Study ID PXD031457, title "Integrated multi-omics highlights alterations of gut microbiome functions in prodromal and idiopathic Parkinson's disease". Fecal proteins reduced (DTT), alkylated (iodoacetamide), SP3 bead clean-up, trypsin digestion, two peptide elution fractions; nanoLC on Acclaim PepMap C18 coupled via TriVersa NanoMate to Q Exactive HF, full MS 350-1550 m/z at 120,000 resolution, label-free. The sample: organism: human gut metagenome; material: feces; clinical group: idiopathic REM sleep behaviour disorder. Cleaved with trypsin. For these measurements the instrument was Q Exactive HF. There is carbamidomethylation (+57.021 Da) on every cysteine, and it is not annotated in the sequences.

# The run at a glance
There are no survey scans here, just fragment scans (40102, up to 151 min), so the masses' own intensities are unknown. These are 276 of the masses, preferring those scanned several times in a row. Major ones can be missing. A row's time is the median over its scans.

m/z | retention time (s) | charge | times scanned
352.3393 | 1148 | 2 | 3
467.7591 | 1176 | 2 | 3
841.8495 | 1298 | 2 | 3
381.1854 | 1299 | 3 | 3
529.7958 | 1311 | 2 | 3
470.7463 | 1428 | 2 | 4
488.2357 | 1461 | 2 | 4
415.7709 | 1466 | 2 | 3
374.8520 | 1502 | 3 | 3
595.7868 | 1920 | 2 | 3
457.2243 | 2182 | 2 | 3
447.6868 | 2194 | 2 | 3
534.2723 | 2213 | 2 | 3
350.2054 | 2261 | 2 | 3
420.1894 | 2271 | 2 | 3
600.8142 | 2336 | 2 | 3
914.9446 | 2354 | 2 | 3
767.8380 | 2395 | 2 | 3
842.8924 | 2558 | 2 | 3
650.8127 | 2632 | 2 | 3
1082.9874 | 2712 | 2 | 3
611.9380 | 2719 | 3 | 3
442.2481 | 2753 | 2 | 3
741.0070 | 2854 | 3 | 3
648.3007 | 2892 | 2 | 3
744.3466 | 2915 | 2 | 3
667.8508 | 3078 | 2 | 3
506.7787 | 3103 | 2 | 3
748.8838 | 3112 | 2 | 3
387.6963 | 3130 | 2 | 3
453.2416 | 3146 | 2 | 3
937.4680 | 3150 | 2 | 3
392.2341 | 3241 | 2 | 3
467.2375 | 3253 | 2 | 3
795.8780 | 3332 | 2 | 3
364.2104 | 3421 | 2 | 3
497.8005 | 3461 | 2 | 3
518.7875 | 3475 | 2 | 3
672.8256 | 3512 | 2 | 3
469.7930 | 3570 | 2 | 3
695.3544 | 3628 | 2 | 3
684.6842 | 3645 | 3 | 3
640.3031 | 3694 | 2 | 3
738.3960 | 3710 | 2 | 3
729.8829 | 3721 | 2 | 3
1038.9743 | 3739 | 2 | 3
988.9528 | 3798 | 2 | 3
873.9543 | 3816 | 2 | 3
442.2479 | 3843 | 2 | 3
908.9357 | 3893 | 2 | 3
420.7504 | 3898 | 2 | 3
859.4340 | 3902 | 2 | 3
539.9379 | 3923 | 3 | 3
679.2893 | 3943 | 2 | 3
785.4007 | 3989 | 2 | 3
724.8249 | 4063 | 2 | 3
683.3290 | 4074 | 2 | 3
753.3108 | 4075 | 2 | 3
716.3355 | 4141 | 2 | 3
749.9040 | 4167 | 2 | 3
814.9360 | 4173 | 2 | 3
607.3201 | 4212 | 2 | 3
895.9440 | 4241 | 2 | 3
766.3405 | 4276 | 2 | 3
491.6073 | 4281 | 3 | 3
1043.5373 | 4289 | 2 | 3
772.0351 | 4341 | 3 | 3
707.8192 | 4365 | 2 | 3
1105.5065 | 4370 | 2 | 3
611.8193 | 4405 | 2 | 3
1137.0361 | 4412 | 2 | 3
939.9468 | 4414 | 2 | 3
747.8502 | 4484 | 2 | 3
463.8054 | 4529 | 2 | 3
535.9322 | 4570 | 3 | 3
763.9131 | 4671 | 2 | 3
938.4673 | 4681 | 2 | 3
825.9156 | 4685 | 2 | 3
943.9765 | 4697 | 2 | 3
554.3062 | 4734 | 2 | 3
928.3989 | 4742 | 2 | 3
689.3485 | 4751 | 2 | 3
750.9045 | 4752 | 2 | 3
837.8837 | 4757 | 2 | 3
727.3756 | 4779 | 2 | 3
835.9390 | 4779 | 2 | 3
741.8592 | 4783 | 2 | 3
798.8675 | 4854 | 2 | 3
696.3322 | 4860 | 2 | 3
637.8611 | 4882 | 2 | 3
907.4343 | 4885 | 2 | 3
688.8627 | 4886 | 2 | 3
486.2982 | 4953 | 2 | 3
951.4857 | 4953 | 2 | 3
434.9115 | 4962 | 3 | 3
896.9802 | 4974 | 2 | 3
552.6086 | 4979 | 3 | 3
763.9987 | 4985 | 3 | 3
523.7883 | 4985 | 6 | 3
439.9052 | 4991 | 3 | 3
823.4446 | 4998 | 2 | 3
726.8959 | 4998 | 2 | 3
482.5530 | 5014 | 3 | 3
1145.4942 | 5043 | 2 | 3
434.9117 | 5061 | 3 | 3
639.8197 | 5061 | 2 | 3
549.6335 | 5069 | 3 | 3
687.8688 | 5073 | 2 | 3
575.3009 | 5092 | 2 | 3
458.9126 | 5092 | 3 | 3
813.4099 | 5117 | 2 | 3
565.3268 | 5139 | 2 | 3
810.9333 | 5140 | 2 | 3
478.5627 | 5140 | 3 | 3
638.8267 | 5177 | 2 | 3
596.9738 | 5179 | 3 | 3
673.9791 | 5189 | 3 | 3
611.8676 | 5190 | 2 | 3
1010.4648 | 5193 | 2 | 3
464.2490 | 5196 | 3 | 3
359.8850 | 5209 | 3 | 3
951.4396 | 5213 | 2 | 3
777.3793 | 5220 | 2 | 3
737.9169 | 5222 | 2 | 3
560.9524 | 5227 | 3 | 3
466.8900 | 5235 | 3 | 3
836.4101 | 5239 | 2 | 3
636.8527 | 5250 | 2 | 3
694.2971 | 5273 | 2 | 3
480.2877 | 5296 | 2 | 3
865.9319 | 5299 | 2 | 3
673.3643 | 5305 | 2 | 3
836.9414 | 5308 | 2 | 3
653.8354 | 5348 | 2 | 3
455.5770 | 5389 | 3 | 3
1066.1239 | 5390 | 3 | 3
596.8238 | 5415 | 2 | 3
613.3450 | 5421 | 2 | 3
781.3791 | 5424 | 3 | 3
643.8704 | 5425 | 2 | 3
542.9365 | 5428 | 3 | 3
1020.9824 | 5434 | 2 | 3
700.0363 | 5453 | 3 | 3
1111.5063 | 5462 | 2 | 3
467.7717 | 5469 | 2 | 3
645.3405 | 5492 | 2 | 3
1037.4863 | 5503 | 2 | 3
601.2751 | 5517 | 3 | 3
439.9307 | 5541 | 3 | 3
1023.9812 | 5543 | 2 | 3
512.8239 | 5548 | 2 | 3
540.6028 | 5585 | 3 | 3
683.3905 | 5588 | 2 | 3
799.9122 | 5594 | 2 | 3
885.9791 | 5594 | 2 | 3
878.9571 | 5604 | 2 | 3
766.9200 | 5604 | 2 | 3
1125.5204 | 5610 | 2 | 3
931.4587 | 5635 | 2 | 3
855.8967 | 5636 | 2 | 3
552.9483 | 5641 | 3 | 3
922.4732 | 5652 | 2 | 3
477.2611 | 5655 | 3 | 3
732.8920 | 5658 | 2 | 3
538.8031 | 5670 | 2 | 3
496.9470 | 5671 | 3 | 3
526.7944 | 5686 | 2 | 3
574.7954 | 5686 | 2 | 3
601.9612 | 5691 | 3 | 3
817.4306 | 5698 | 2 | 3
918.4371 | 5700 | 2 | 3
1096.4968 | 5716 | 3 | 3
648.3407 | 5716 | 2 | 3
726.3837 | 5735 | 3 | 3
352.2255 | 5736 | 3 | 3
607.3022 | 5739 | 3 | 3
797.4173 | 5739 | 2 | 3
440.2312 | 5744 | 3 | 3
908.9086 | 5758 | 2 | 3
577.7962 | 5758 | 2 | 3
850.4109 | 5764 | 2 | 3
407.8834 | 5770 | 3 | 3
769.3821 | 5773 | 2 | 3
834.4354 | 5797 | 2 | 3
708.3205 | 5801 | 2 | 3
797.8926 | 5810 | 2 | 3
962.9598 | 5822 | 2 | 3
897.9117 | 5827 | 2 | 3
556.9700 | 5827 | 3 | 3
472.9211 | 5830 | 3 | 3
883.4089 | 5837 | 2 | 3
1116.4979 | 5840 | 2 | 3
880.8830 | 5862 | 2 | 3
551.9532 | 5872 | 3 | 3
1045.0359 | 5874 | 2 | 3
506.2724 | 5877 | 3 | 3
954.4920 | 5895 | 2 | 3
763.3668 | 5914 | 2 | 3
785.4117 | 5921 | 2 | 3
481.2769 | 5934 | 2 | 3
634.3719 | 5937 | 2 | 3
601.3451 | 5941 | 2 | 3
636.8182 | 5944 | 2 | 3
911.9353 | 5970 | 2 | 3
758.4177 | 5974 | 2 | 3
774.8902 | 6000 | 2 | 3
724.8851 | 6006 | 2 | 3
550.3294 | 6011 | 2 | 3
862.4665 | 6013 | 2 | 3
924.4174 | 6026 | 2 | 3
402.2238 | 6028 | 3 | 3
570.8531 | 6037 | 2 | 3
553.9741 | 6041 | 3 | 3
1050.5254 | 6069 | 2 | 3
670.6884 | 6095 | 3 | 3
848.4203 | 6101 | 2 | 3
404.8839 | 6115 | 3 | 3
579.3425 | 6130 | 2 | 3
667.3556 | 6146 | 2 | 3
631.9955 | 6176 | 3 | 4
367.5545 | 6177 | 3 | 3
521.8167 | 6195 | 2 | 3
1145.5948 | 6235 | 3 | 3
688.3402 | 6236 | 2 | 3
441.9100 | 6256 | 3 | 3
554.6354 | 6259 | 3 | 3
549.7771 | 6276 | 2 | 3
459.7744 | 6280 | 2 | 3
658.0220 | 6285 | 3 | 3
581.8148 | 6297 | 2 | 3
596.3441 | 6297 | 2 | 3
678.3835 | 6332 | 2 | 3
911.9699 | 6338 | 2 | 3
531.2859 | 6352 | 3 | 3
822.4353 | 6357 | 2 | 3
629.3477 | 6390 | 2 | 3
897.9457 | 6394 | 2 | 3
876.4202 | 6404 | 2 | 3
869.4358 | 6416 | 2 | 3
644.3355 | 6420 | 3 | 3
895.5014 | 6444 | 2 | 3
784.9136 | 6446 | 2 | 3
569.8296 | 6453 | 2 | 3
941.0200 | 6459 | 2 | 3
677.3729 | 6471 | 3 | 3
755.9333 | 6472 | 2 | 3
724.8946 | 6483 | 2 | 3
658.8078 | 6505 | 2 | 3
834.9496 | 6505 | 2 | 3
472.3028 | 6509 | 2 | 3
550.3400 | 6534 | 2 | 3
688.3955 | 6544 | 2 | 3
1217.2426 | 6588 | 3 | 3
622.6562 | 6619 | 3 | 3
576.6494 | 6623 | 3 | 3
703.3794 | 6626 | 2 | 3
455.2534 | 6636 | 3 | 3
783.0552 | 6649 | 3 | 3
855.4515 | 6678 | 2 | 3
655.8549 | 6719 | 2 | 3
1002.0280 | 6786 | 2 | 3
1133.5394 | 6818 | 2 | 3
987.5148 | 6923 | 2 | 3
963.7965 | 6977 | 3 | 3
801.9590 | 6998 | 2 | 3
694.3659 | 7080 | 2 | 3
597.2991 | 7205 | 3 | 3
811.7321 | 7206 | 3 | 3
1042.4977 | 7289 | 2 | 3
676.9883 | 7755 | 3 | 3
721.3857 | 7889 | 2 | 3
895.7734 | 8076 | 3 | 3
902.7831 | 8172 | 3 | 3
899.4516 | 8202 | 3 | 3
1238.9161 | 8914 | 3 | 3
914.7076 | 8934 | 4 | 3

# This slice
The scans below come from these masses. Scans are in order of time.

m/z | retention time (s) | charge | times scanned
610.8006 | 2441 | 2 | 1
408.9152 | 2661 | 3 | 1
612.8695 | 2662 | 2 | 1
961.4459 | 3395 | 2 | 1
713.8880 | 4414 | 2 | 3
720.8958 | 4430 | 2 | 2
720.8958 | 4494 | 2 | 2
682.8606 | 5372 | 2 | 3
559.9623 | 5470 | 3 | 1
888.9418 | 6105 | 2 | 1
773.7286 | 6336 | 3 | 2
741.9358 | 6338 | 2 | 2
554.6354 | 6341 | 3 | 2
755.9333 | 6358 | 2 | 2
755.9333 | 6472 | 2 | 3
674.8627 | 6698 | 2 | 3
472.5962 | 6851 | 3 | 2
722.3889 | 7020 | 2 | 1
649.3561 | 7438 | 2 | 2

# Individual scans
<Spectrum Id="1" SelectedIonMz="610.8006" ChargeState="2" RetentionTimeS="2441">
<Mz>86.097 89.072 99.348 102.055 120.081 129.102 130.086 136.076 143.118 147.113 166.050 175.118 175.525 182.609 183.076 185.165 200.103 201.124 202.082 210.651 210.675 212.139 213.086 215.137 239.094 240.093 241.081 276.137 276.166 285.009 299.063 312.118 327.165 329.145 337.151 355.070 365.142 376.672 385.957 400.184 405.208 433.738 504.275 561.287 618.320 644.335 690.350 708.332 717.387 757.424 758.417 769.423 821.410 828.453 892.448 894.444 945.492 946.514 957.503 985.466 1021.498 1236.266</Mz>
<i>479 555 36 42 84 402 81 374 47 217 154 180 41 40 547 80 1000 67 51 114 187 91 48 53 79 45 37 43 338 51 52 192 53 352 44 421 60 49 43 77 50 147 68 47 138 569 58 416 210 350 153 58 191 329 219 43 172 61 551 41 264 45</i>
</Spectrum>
Leading candidate: AQEALGM(+15.99)VETR (prob. 99%)
Explained peaks: 86.10 L/I immonium; 102.06 E immonium; 175.12 y(1); 183.08 b(2)-17; 200.10 b(2); 276.17 y(2); 312.12 b(3)-17; 329.15 b(3); 400.18 b(4); 405.21 y(3); 504.28 y(4); 644.34 y(6)-64; 708.33 y(6); 821.41 y(7); 828.45 y(8)-64; 892.45 y(8); 957.50 y(9)-64; 1021.50 y(9)

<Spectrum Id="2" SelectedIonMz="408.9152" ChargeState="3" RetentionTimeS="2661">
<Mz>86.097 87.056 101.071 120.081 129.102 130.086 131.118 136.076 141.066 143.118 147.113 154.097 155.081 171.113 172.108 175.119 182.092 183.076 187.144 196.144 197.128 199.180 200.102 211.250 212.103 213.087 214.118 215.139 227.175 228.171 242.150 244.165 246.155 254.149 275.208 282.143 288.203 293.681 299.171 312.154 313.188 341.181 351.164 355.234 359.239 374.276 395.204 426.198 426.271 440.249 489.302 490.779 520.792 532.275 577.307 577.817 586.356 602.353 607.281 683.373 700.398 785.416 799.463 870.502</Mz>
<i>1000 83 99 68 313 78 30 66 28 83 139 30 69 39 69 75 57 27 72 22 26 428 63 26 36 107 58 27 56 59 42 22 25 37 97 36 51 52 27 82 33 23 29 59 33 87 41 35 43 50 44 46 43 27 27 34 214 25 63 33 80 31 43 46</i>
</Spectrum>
Leading candidate: LIQAVNPDVKK (prob. 99%)
Explained peaks: 86.10 L/I immonium; 87.06 N immonium; 101.07 Q immonium; 129.10 y(1)-18; 130.09 y(1)-17; 143.12 internal AV-28; 147.11 y(1); 171.11 internal AV; 172.11 internal QA-28; 199.18 a(2); 200.10 internal QA; 212.10 internal NP; 213.09 internal PD; 214.12 internal VN; 227.18 b(2); 228.17 internal VK; 242.15 internal IQ; 275.21 y(2); 293.68 y(5)(2+); 299.17 internal QAV; 312.15 internal PDV; 313.19 internal IQA; 355.23 b(3); 374.28 y(3); 426.20 internal VNPD; 426.27 b(4); 440.25 internal PDVK; 489.30 y(4); 490.78 y(9)-18(2+); 586.36 y(5); 683.37 y(6)-17; 700.40 y(6); 799.46 y(7); 870.50 y(8)

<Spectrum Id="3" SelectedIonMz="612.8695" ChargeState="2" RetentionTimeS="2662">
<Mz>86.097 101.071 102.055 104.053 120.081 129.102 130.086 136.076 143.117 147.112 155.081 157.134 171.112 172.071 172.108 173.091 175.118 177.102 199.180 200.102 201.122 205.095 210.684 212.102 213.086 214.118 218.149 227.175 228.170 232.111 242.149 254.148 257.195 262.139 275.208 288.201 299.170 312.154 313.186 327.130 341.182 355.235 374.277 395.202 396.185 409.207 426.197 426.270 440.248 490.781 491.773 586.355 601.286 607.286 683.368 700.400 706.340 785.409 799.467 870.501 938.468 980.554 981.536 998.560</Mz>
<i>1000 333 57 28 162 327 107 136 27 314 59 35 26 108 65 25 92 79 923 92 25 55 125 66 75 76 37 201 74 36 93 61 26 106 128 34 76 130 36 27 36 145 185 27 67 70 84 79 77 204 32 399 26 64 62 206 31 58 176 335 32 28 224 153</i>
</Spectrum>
The same neutral mass as scan 2, at another charge and at about the same time. Recurring here: that scan's b(4), y(1), y(2), y(3), y(5), y(6), y(7) and y(8).
Leading candidate: LIQAVNPDVKK (prob. 99%)
Explained peaks: 86.10 L/I immonium; 101.07 Q immonium; 129.10 y(1)-18; 130.09 y(1)-17; 143.12 internal AV-28; 147.11 y(1); 171.11 internal AV; 172.11 internal QA-28; 199.18 a(2); 200.10 internal QA; 212.10 internal NP; 213.09 internal PD; 214.12 internal VN; 227.18 b(2); 228.17 internal VK; 242.15 internal IQ; 257.20 y(2)-18; 275.21 y(2); 299.17 internal QAV; 312.15 internal PDV; 313.19 internal IQA; 327.13 internal NPD; 355.24 b(3); 374.28 y(3); 426.20 internal VNPD; 426.27 b(4); 440.25 internal PDVK; 490.78 y(9)-18(2+); 586.36 y(5); 683.37 y(6)-17; 700.40 y(6); 799.47 y(7); 870.50 y(8); 980.55 y(9)-18; 981.54 y(9)-17; 998.56 y(9)

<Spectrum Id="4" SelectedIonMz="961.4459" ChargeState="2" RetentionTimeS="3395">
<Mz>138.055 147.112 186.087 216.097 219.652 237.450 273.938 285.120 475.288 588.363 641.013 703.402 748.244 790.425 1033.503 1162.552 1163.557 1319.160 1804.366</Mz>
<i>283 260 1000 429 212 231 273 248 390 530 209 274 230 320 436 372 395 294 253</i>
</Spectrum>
Leading candidate: NAGSESNVEDQSDLTNIK with an M+1 precursor (prob. 90%)
Explained peaks: 147.11 y(1); 186.09 b(2); 216.10 internal QS; 475.29 y(4); 588.36 y(5); 703.40 y(6); 790.43 y(7); 1033.50 y(9); 1162.55 y(10); 1163.56 y(10)+i

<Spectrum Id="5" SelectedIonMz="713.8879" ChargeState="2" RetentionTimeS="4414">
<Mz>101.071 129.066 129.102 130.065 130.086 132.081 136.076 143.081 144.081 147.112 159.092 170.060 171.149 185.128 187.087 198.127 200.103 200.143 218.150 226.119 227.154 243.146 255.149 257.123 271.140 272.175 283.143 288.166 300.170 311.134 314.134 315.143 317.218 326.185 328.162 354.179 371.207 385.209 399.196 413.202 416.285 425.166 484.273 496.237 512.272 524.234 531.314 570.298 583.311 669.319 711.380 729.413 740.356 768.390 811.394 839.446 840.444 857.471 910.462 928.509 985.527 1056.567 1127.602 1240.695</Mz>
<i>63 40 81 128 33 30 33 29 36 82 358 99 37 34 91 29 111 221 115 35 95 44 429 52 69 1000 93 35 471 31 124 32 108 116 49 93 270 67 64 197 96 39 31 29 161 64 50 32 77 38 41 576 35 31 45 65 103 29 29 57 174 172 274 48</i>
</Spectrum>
Leading candidate: WLAAGAQPTDVVAK (prob. 99%)
Explained peaks: 101.07 Q immonium; 129.07 internal AG; 129.10 y(1)-18; 130.09 y(1)-17; 143.08 internal AA; 147.11 y(1); 159.09 W immonium; 185.13 internal LA; 200.10 internal AQ; 218.15 y(2); 226.12 internal QP; 257.12 internal GAQ; 271.14 internal AAGA; 272.18 a(2); 300.17 b(2); 314.13 internal PTD; 317.22 y(3); 328.16 internal AGAQ; 354.18 internal GAQP; 371.21 b(3); 385.21 internal DVVA; 413.20 internal PTDV; 416.29 y(4); 512.27 internal PTDVV; 531.31 y(5); 570.30 b(6); 583.31 internal PTDVVA; 729.41 y(7); 840.44 y(8)-17; 857.47 y(8); 928.51 y(9); 985.53 y(10); 1056.57 y(11); 1127.60 y(12); 1240.70 y(13)

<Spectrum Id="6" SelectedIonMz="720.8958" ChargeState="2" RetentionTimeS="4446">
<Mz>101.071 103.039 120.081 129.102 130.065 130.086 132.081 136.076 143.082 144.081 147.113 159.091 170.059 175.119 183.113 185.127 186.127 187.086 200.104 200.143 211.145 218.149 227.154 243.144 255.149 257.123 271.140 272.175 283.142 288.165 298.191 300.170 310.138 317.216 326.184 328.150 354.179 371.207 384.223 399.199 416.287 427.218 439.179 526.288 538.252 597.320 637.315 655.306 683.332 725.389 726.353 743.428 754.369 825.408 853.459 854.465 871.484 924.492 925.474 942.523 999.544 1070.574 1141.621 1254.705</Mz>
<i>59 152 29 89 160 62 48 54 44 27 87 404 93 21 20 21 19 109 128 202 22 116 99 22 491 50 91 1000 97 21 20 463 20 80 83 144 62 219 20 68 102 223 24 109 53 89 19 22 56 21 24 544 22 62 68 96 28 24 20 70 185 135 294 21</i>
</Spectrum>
Leading candidate: no confident match

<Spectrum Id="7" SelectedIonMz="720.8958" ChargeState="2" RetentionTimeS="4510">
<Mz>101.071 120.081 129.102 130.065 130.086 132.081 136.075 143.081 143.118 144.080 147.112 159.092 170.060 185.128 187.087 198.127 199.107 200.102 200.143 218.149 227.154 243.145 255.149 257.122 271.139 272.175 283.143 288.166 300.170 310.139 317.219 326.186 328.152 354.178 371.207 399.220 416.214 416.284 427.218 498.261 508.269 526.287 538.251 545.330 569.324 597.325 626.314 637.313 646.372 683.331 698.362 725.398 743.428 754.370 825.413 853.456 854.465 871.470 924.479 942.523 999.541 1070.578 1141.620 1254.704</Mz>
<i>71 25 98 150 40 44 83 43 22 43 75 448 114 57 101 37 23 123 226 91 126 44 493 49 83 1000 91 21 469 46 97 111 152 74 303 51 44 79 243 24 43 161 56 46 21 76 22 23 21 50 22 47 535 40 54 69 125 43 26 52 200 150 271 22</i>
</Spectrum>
Leading candidate: no reliable match

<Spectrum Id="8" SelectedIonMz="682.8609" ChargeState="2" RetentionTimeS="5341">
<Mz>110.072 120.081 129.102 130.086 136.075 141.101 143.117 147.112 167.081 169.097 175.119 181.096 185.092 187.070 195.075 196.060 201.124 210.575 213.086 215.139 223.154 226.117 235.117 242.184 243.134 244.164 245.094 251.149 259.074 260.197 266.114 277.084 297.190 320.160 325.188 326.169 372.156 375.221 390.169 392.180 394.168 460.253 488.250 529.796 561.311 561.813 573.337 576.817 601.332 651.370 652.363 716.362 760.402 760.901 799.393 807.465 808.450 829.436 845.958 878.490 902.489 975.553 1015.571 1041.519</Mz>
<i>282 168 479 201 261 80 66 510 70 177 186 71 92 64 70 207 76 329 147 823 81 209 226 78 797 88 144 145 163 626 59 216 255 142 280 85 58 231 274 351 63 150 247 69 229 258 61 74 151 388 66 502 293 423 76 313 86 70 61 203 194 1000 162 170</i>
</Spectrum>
Leading candidate: IEM(+15.99)PAGVYIDIK (prob. 60%) or LEM(+15.99)PAGVYIDIK (prob. 35%)
Leucine and isoleucine cannot be told apart here.
Explained peaks under the best match: 129.10 y(1)-18; 130.09 y(1)-17; 136.08 Y immonium; 141.10 internal PA-28; 147.11 y(1); 169.10 internal PA; 215.14 a(2); 226.12 internal PAG; 242.18 y(2)-18; 243.13 b(2); 245.09 internal M(+15.99)P; 259.07 internal EM(+15.99)-18; 260.20 y(2); 277.08 internal EM(+15.99); 320.16 internal GVY; 325.19 internal PAGV; 326.17 b(3)-64; 372.16 b(3)-18; 375.22 y(3); 390.17 b(3); 392.18 internal YID; 488.25 internal PAGVY; 601.33 internal PAGVYI; 651.37 y(5); 807.47 y(7); 878.49 y(8); 975.55 y(9); 1041.52 b(10)-64

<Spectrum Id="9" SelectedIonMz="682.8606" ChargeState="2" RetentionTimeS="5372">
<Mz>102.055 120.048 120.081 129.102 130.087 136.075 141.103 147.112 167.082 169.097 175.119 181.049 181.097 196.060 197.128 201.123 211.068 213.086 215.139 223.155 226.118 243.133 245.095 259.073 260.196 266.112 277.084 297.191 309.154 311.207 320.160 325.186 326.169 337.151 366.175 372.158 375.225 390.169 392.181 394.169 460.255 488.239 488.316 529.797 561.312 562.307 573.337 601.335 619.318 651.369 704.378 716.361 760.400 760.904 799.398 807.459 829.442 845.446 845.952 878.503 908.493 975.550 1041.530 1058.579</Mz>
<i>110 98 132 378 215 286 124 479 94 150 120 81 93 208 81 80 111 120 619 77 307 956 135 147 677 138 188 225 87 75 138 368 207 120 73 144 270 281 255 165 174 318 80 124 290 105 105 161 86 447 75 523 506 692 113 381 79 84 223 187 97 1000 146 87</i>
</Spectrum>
Leading candidate: IEM(+15.99)PAGVYIDIK (prob. 60%) or LEM(+15.99)PAGVYIDIK (prob. 35%)
Leucine and isoleucine cannot be told apart here.
Explained peaks under the best match: 102.06 E immonium; 129.10 y(1)-18; 130.09 y(1)-17; 136.08 Y immonium; 141.10 internal PA-28; 147.11 y(1); 169.10 internal PA; 215.14 a(2); 226.12 internal PAG; 243.13 b(2); 245.10 internal M(+15.99)P; 259.07 internal EM(+15.99)-18; 260.20 y(2); 277.08 internal EM(+15.99); 320.16 internal GVY; 325.19 internal PAGV; 326.17 b(3)-64; 372.16 b(3)-18; 375.23 y(3); 390.17 b(3); 392.18 internal YID; 601.34 internal PAGVYI; 651.37 y(5); 807.46 y(7); 878.50 y(8); 975.55 y(9); 1041.53 b(10)-64; 1058.58 y(10)-64

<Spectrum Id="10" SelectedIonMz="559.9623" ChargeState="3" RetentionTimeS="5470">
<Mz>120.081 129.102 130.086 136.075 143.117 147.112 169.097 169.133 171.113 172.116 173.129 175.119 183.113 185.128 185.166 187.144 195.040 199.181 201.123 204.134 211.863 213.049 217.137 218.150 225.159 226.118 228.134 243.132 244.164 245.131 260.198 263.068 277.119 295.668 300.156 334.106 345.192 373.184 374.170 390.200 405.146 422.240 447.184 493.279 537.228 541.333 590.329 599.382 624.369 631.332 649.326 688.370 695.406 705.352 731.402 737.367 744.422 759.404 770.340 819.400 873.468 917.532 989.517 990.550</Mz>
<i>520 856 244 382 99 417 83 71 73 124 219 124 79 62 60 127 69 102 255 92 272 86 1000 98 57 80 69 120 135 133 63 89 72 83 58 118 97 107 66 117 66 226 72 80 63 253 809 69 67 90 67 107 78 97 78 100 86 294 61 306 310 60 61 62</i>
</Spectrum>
Leading candidate: KILADM(+15.99)AVNDPAGFAK with an M+1 precursor (prob. 99%)
Explained peaks: 120.08 F immonium; 129.10 y(1)-18; 130.09 y(1)-17; 147.11 y(1); 169.13 b(3)-18(2+); 183.11 y(3)(2+); 201.12 y(2)-17; 218.15 y(2); 225.16 b(2)-17; 226.12 internal PAG; 295.67 y(6)(2+); 300.16 internal LAD; 334.11 internal ADM(+15.99); 373.18 internal PAGF; 405.15 internal ADM(+15.99)A; 422.24 y(4); 493.28 y(5); 541.33 b(5); 590.33 y(6); 624.37 b(6)-64; 688.37 b(6); 695.41 b(7)-64; 705.35 y(7); 759.40 b(7); 819.40 y(8)

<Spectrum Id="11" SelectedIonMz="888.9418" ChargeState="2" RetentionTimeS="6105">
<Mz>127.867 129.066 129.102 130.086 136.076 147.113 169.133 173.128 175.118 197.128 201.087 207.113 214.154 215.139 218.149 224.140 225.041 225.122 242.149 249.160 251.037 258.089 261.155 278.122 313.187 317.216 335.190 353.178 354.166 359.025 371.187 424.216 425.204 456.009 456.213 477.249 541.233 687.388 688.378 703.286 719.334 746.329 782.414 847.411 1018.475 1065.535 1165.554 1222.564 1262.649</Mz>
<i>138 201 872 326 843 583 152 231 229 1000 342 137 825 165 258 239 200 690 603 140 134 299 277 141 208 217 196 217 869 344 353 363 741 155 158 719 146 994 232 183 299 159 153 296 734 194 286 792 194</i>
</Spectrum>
Leading candidate: QLEALGFGNCPICVAK (prob. 99%)
Explained peaks: 129.10 y(1)-18; 130.09 y(1)-17; 147.11 y(1); 201.09 internal EA; 214.15 a(2); 218.15 y(2); 224.14 b(2)-18; 225.12 b(2)-17; 242.15 b(2); 258.09 internal CP; 317.22 y(3); 353.18 b(3)-18; 354.17 b(3)-17; 371.19 b(3); 424.22 b(4)-18; 425.20 b(4)-17; 477.25 y(4); 687.39 y(6); 847.41 y(7); 1018.48 y(9); 1222.56 y(11)

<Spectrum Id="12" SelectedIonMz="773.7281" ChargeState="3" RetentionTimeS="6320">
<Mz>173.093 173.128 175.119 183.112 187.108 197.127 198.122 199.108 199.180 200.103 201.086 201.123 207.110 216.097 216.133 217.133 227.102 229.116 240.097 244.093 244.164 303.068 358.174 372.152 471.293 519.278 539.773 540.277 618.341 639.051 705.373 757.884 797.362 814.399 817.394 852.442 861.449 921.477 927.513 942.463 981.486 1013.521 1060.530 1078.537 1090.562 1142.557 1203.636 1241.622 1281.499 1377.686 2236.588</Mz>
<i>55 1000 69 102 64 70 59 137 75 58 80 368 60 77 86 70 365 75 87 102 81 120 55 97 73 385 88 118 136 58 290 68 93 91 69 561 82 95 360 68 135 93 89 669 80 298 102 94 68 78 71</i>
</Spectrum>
Leading candidate: SIENEQLKAEVPEFSVGDTVK (prob. 99%)
Explained peaks: 173.09 internal AE-28; 173.13 a(2); 183.11 b(2)-18; 187.11 internal SV; 197.13 internal VP; 199.11 internal PE-28; 201.09 internal AE; 201.12 b(2); 216.10 internal EN-28; 227.10 internal PE; 229.12 internal EV; 244.09 internal EN; 372.15 internal NEQ; 519.28 y(5); 539.77 y(10)(2+); 540.28 y(10)(2+)+i; 618.34 y(6); 705.37 y(7); 797.36 b(7)-17; 814.40 b(7); 852.44 y(8); 981.49 y(9); 1013.52 b(9); 1060.53 y(10)-18; 1078.54 y(10); 1142.56 b(10); 1241.62 b(11); 1377.69 y(13)

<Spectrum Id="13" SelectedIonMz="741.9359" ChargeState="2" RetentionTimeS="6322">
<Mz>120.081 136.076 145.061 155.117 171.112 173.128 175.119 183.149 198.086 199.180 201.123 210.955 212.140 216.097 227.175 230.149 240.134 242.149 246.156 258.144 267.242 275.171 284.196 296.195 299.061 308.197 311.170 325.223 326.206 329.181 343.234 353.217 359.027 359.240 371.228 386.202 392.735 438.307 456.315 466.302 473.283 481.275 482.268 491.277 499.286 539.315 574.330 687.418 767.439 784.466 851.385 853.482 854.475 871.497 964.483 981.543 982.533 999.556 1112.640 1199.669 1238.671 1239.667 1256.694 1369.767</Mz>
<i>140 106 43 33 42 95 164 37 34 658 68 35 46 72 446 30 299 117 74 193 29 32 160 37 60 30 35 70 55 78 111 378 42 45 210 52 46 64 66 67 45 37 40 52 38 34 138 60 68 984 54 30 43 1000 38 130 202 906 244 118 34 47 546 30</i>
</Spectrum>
Leading candidate: LLGSIQSPITNLAR (prob. 99%)
Explained peaks: 145.06 internal GS; 171.11 internal LG; 173.13 internal SI-28; 175.12 y(1); 198.09 internal QS-18; 199.18 a(2); 201.12 internal SI; 216.10 internal QS; 227.18 b(2); 240.13 internal LGS-18; 242.15 internal IQ; 246.16 y(2); 258.14 internal LGS; 284.20 b(3); 311.17 internal SIQ-18; 329.18 internal SIQ; 343.23 a(4); 353.22 b(4)-18; 359.24 y(3); 371.23 b(4); 386.20 internal GSIQ; 392.74 y(7)(2+); 466.30 b(5)-18; 473.28 y(4); 491.28 y(9)-18(2+); 539.32 internal PITNL; 574.33 y(5); 687.42 y(6); 767.44 y(7)-17; 784.47 y(7); 853.48 y(8)-18; 854.48 y(8)-17; 871.50 y(8); 981.54 y(9)-18; 982.53 y(9)-17; 999.56 y(9); 1112.64 y(10); 1199.67 y(11); 1238.67 y(12)-18; 1239.67 y(12)-17; 1256.69 y(12); 1369.77 y(13)

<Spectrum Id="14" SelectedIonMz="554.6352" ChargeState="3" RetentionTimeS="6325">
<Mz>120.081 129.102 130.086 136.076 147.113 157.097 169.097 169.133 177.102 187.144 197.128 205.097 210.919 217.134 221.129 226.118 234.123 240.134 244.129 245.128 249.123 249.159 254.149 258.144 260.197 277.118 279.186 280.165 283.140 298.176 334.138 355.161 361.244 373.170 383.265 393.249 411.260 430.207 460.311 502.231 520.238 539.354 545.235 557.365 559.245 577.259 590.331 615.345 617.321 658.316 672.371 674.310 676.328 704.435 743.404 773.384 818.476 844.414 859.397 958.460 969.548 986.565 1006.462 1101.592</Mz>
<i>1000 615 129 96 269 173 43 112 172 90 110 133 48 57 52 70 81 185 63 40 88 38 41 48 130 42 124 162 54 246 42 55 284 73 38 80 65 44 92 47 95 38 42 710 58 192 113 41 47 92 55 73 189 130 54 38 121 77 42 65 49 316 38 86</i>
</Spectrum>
Leading candidate: KILADMAVNDPAGFAK with an M+1 precursor (prob. 40%) or something unlisted (prob. 60%)
Explained peaks: 120.08 F immonium; 129.10 y(1)-18; 130.09 y(1)-17; 147.11 y(1); 169.13 b(3)-18(2+); 226.12 internal PAG; 590.33 y(6); 672.37 b(6); 743.40 b(7)

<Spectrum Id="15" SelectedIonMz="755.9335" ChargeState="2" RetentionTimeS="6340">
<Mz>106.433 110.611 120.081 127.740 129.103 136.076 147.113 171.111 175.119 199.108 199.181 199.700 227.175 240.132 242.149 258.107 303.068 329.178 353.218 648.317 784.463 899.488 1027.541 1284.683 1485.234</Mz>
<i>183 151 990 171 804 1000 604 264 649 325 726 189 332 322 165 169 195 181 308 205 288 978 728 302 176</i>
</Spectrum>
Leading candidate: LLGSIQS(+27.99)PITNLAR (prob. 40%) or something unlisted (prob. 60%)
Explained peaks: 171.11 internal LG; 175.12 y(1); 199.18 a(2); 227.18 b(2); 242.15 internal IQ; 329.18 internal SIQ; 353.22 b(4)-18; 784.46 y(7); 899.49 y(8); 1027.54 y(9); 1284.68 y(12)

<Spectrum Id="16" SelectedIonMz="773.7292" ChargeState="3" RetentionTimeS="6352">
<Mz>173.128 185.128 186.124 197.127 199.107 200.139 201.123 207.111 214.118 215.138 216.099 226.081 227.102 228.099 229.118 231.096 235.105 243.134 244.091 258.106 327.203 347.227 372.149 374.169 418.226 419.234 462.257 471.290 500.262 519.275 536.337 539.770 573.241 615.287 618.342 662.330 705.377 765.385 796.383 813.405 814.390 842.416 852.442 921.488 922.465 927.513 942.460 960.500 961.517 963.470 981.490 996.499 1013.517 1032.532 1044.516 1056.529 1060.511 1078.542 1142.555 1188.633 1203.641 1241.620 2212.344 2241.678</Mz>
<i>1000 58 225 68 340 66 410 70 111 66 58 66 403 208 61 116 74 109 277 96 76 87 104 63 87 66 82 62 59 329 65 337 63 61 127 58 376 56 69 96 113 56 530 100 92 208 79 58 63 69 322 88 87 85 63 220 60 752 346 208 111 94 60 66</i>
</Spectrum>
Same precursor as scan 12. The peaks in common include that scan's b(11), y(5), y(6), y(7), y(8), y(9), y(10) and y(10)(2+).
Leading candidate: SIENEQLKAEVPEFSVGDTVK (prob. 99%)
Explained peaks: 173.13 a(2); 197.13 internal VP; 199.11 internal PE-28; 200.14 internal KA; 201.12 b(2); 207.11 internal FS-28; 215.14 internal IE-28; 216.10 internal EN-28; 226.08 internal EN-18; 227.10 internal PE; 229.12 internal EV; 235.11 internal FS; 243.13 internal IE; 244.09 internal EN; 258.11 internal EQ; 347.23 y(3); 372.15 internal NEQ; 374.17 internal PEF; 462.26 y(4); 519.28 y(5); 539.77 y(10)(2+); 573.24 b(5); 618.34 y(6); 705.38 y(7); 796.38 b(7)-18; 814.39 b(7); 842.42 b(15)-18(2+); 852.44 y(8); 963.47 y(9)-18; 981.49 y(9); 996.50 b(9)-17; 1013.52 b(9); 1060.51 y(10)-18; 1078.54 y(10); 1142.56 b(10); 1241.62 b(11)

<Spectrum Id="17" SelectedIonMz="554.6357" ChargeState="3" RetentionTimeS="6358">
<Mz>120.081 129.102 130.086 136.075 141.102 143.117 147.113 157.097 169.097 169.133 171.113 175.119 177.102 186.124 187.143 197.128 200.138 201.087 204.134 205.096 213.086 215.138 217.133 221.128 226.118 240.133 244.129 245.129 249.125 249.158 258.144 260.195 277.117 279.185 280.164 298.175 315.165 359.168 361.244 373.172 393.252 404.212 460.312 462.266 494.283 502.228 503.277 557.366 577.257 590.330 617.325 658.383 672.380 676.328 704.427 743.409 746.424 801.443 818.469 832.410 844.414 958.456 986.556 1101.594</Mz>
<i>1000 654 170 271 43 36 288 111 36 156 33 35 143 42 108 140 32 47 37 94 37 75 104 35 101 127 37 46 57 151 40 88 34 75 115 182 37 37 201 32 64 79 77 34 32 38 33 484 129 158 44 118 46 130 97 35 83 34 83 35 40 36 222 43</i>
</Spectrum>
Leading candidate: KILADMAVNDPAGFAK with an M+1 precursor (prob. 40%) or something unlisted (prob. 60%)
Explained peaks: 120.08 F immonium; 129.10 y(1)-18; 130.09 y(1)-17; 147.11 y(1); 169.13 b(3)-18(2+); 200.14 y(2)-18; 226.12 internal PAG; 590.33 y(6); 672.38 b(6); 743.41 b(7)

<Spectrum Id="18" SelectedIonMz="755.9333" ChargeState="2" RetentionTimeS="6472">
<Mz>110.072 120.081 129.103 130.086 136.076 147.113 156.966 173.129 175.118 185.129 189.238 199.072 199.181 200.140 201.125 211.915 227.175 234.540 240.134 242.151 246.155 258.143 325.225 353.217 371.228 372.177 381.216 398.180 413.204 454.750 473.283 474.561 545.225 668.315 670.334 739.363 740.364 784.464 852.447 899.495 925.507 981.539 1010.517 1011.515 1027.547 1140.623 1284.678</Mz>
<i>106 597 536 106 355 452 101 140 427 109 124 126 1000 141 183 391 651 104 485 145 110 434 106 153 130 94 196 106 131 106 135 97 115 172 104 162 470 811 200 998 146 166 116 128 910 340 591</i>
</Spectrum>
Compared with scan 13, the neutral mass is about 27.99 Da heavier. The peaks in common include scan 13's b(2), b(4), y(1), y(2), y(4) and y(7). Shifted by that mass: scan 13's y(8) to 899.50, y(9) to 1027.55, y(10) to 1140.62, y(12) to 1284.68.
Leading candidate: LLGSIQS(+27.99)PITNLAR (prob. 90%)
Explained peaks: 173.13 internal SI-28; 175.12 y(1); 185.13 internal LA; 199.18 a(2); 201.13 internal SI; 227.18 b(2); 240.13 internal LGS-18; 242.15 internal IQ; 246.16 y(2); 258.14 internal LGS; 353.22 b(4)-18; 371.23 b(4); 473.28 y(4); 784.46 y(7); 899.50 y(8); 1010.52 y(9)-17; 1011.52 y(9)-17+i; 1027.55 y(9); 1140.62 y(10); 1284.68 y(12)

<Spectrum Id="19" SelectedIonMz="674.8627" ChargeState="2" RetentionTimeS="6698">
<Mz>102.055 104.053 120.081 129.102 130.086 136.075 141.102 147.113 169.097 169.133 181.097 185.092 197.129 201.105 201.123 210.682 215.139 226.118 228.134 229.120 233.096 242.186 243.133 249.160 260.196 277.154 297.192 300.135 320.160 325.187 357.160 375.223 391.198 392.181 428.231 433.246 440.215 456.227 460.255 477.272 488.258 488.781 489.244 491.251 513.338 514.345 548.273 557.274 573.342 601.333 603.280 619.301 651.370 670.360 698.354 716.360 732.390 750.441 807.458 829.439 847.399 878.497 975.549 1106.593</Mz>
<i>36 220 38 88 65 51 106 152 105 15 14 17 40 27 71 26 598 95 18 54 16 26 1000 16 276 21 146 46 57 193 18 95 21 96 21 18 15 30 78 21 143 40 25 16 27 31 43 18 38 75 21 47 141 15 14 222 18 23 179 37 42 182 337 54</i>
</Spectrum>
Leading candidate: IEMPAGVYIDIK (prob. 60%) or LEMPAGVYIDIK (prob. 35%)
Leucine and isoleucine cannot be told apart here.
Explained peaks under the best match: 102.06 E immonium; 104.05 M immonium; 129.10 y(1)-18; 130.09 y(1)-17; 136.08 Y immonium; 141.10 internal PA-28; 147.11 y(1); 169.10 internal PA; 201.12 internal ID-28; 215.14 a(2); 226.12 internal PAG; 228.13 internal AGV; 229.12 internal ID; 242.19 y(2)-18; 243.13 b(2); 249.16 internal YI-28; 260.20 y(2); 277.15 internal YI; 300.14 internal MPA; 320.16 internal GVY; 325.19 internal PAGV; 357.16 internal MPAG; 375.22 y(3); 391.20 internal AGVY; 392.18 internal YID; 433.25 internal GVYI; 491.25 internal VYID; 601.33 internal PAGVYI; 651.37 y(5); 670.36 a(7); 698.35 b(7); 750.44 y(6); 807.46 y(7); 878.50 y(8); 975.55 y(9); 1106.59 y(10)

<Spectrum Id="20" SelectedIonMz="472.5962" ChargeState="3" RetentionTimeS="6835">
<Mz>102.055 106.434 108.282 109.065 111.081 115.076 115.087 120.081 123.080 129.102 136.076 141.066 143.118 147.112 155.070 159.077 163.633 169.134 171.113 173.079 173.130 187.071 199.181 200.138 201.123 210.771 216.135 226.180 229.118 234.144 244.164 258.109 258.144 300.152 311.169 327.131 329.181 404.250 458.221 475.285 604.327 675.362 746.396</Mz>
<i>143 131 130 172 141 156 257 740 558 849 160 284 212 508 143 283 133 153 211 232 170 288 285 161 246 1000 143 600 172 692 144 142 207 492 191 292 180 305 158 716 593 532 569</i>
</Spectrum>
Leading candidate: ADLISAVAAEAGLSK (prob. 99%)
Explained peaks: 102.06 E immonium; 129.10 y(1)-18; 147.11 y(1); 159.08 a(2); 187.07 b(2); 216.14 y(2)-18; 234.14 y(2); 258.11 internal EAG; 258.14 internal SAV; 300.15 b(3); 329.18 y(7)-18(2+); 404.25 y(4); 475.29 y(5); 604.33 y(6); 675.36 y(7); 746.40 y(8)

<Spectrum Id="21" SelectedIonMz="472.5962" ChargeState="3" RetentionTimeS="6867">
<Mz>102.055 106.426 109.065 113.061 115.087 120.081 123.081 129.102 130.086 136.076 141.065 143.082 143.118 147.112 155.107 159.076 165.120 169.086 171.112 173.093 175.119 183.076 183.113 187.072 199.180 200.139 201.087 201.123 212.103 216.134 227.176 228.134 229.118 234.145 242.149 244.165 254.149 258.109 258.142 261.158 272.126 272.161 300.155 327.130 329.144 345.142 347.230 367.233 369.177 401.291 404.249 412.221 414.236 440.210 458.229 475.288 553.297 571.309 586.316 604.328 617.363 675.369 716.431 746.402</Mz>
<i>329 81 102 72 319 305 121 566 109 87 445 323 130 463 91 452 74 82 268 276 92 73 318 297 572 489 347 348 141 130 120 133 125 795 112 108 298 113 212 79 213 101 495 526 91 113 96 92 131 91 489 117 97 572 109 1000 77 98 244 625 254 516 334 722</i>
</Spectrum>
Same precursor as scan 20. Shared peaks include scan 20's b(3), y(1), y(2), y(4), y(5), y(6), y(7) and y(8).
Leading candidate: ADLISAVAAEAGLSK (prob. 99%)
Explained peaks: 102.06 E immonium; 115.09 internal AA-28; 129.10 y(1)-18; 130.09 y(1)-17; 143.08 internal AA; 143.12 internal AV-28; 147.11 y(1); 159.08 a(2); 171.11 internal AV; 173.09 internal AE-28; 183.08 internal AE-18; 183.11 internal IS-18; 187.07 b(2); 199.18 internal LI-28; 201.09 internal AE; 201.12 internal IS; 216.13 y(2)-18; 227.18 internal LI; 229.12 internal DL; 234.15 y(2); 242.15 internal AVA; 258.11 internal EAG; 258.14 internal SAV; 272.13 internal AAE; 272.16 a(3); 300.16 b(3); 329.14 internal AEAG; 347.23 y(3); 404.25 y(4); 414.24 y(9)-18(2+); 475.29 y(5); 553.30 b(6)-18; 571.31 b(6); 586.32 y(6)-18; 604.33 y(6); 675.37 y(7); 746.40 y(8)

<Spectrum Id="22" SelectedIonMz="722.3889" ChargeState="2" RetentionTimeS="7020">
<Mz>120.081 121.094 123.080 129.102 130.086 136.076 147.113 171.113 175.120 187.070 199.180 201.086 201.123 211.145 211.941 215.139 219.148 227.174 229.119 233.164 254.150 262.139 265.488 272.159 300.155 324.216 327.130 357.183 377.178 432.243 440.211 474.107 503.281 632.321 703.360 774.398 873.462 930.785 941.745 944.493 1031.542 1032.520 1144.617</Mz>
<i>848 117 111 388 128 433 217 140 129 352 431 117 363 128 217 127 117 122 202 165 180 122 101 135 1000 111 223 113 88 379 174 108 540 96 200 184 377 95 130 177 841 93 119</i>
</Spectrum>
Against scan 20, this peptide measures about 28.00 Da heavier. The peaks in common include scan 20's b(2), b(3) and y(1). Shifted by that mass: that scan's y(2) to 262.14, y(4) to 432.24, y(5) to 503.28, y(6) to 632.32, y(7) to 703.36.
Leading candidate: ADLISAVAAEAGLS(+27.99)K (prob. 90%)
Explained peaks: 129.10 y(1)-18; 130.09 y(1)-17; 147.11 y(1); 171.11 internal AV; 187.07 b(2); 199.18 internal LI-28; 201.09 internal AE; 201.12 internal IS; 227.17 internal LI; 229.12 internal DL; 262.14 y(2); 272.16 a(3); 300.16 b(3); 432.24 y(4); 503.28 y(5); 632.32 y(6); 703.36 y(7); 774.40 y(8); 873.46 y(9); 944.49 y(10); 1031.54 y(11); 1144.62 y(12)

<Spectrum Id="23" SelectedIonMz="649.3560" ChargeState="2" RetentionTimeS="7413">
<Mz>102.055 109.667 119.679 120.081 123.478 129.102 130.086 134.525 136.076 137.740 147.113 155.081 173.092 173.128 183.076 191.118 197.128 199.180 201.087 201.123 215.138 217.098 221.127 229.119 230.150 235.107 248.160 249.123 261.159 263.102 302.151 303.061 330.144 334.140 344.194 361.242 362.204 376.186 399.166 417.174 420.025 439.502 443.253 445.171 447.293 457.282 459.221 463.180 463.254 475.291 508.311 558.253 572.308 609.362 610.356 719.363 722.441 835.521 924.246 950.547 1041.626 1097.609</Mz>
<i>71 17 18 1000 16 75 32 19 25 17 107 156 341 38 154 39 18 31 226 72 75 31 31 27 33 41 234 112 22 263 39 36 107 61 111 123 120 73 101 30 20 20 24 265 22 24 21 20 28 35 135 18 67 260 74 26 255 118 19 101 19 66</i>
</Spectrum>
Leading candidate: EAFDLITFLTK (prob. 99%)
Explained peaks: 102.06 a(1); 120.08 F immonium; 129.10 y(1)-18; 130.09 y(1)-17; 147.11 y(1); 173.09 a(2); 183.08 b(2)-18; 197.13 internal IT-18; 201.09 b(2); 201.12 internal DL-28; 215.14 internal IT; 221.13 internal TF-28; 229.12 internal DL; 230.15 y(2)-18; 235.11 internal FD-28; 248.16 y(2); 249.12 internal TF; 261.16 internal FL; 263.10 internal FD; 330.14 b(3)-18; 334.14 internal AFD; 344.19 internal ITF-18; 361.24 y(3); 362.20 internal ITF; 376.19 internal FDL; 445.17 b(4)-18; 463.18 b(4); 463.25 internal TFLT; 475.29 internal LITF; 508.31 y(4); 558.25 b(5)-18; 609.36 y(5); 722.44 y(6); 835.52 y(7); 950.55 y(8); 1097.61 y(9)

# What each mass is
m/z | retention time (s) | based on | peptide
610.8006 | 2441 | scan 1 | AQEALGM(+15.99)VETR
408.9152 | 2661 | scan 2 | LIQAVNPDVKK
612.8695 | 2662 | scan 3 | LIQAVNPDVKK
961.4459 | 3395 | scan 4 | NAGSESNVEDQSDLTNIK with an M+1 precursor
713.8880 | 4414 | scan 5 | WLAAGAQPTDVVAK
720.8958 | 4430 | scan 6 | unlabelled
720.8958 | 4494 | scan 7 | unlabelled
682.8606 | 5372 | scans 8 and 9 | IEM(+15.99)PAGVYIDIK (I or L uncertain)
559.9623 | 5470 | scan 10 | KILADM(+15.99)AVNDPAGFAK with an M+1 precursor
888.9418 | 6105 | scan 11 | QLEALGFGNCPICVAK
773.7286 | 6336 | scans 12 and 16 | SIENEQLKAEVPEFSVGDTVK
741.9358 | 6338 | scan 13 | LLGSIQSPITNLAR
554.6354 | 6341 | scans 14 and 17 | KILADMAVNDPAGFAK with an M+1 precursor (only a guess)
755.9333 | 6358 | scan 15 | LLGSIQS(+27.99)PITNLAR (only a guess)
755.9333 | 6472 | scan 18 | LLGSIQS(+27.99)PITNLAR
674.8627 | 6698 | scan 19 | IEMPAGVYIDIK (I or L uncertain)
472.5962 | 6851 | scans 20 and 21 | ADLISAVAAEAGLSK
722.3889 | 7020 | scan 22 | ADLISAVAAEAGLS(+27.99)K
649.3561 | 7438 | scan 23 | EAFDLITFLTK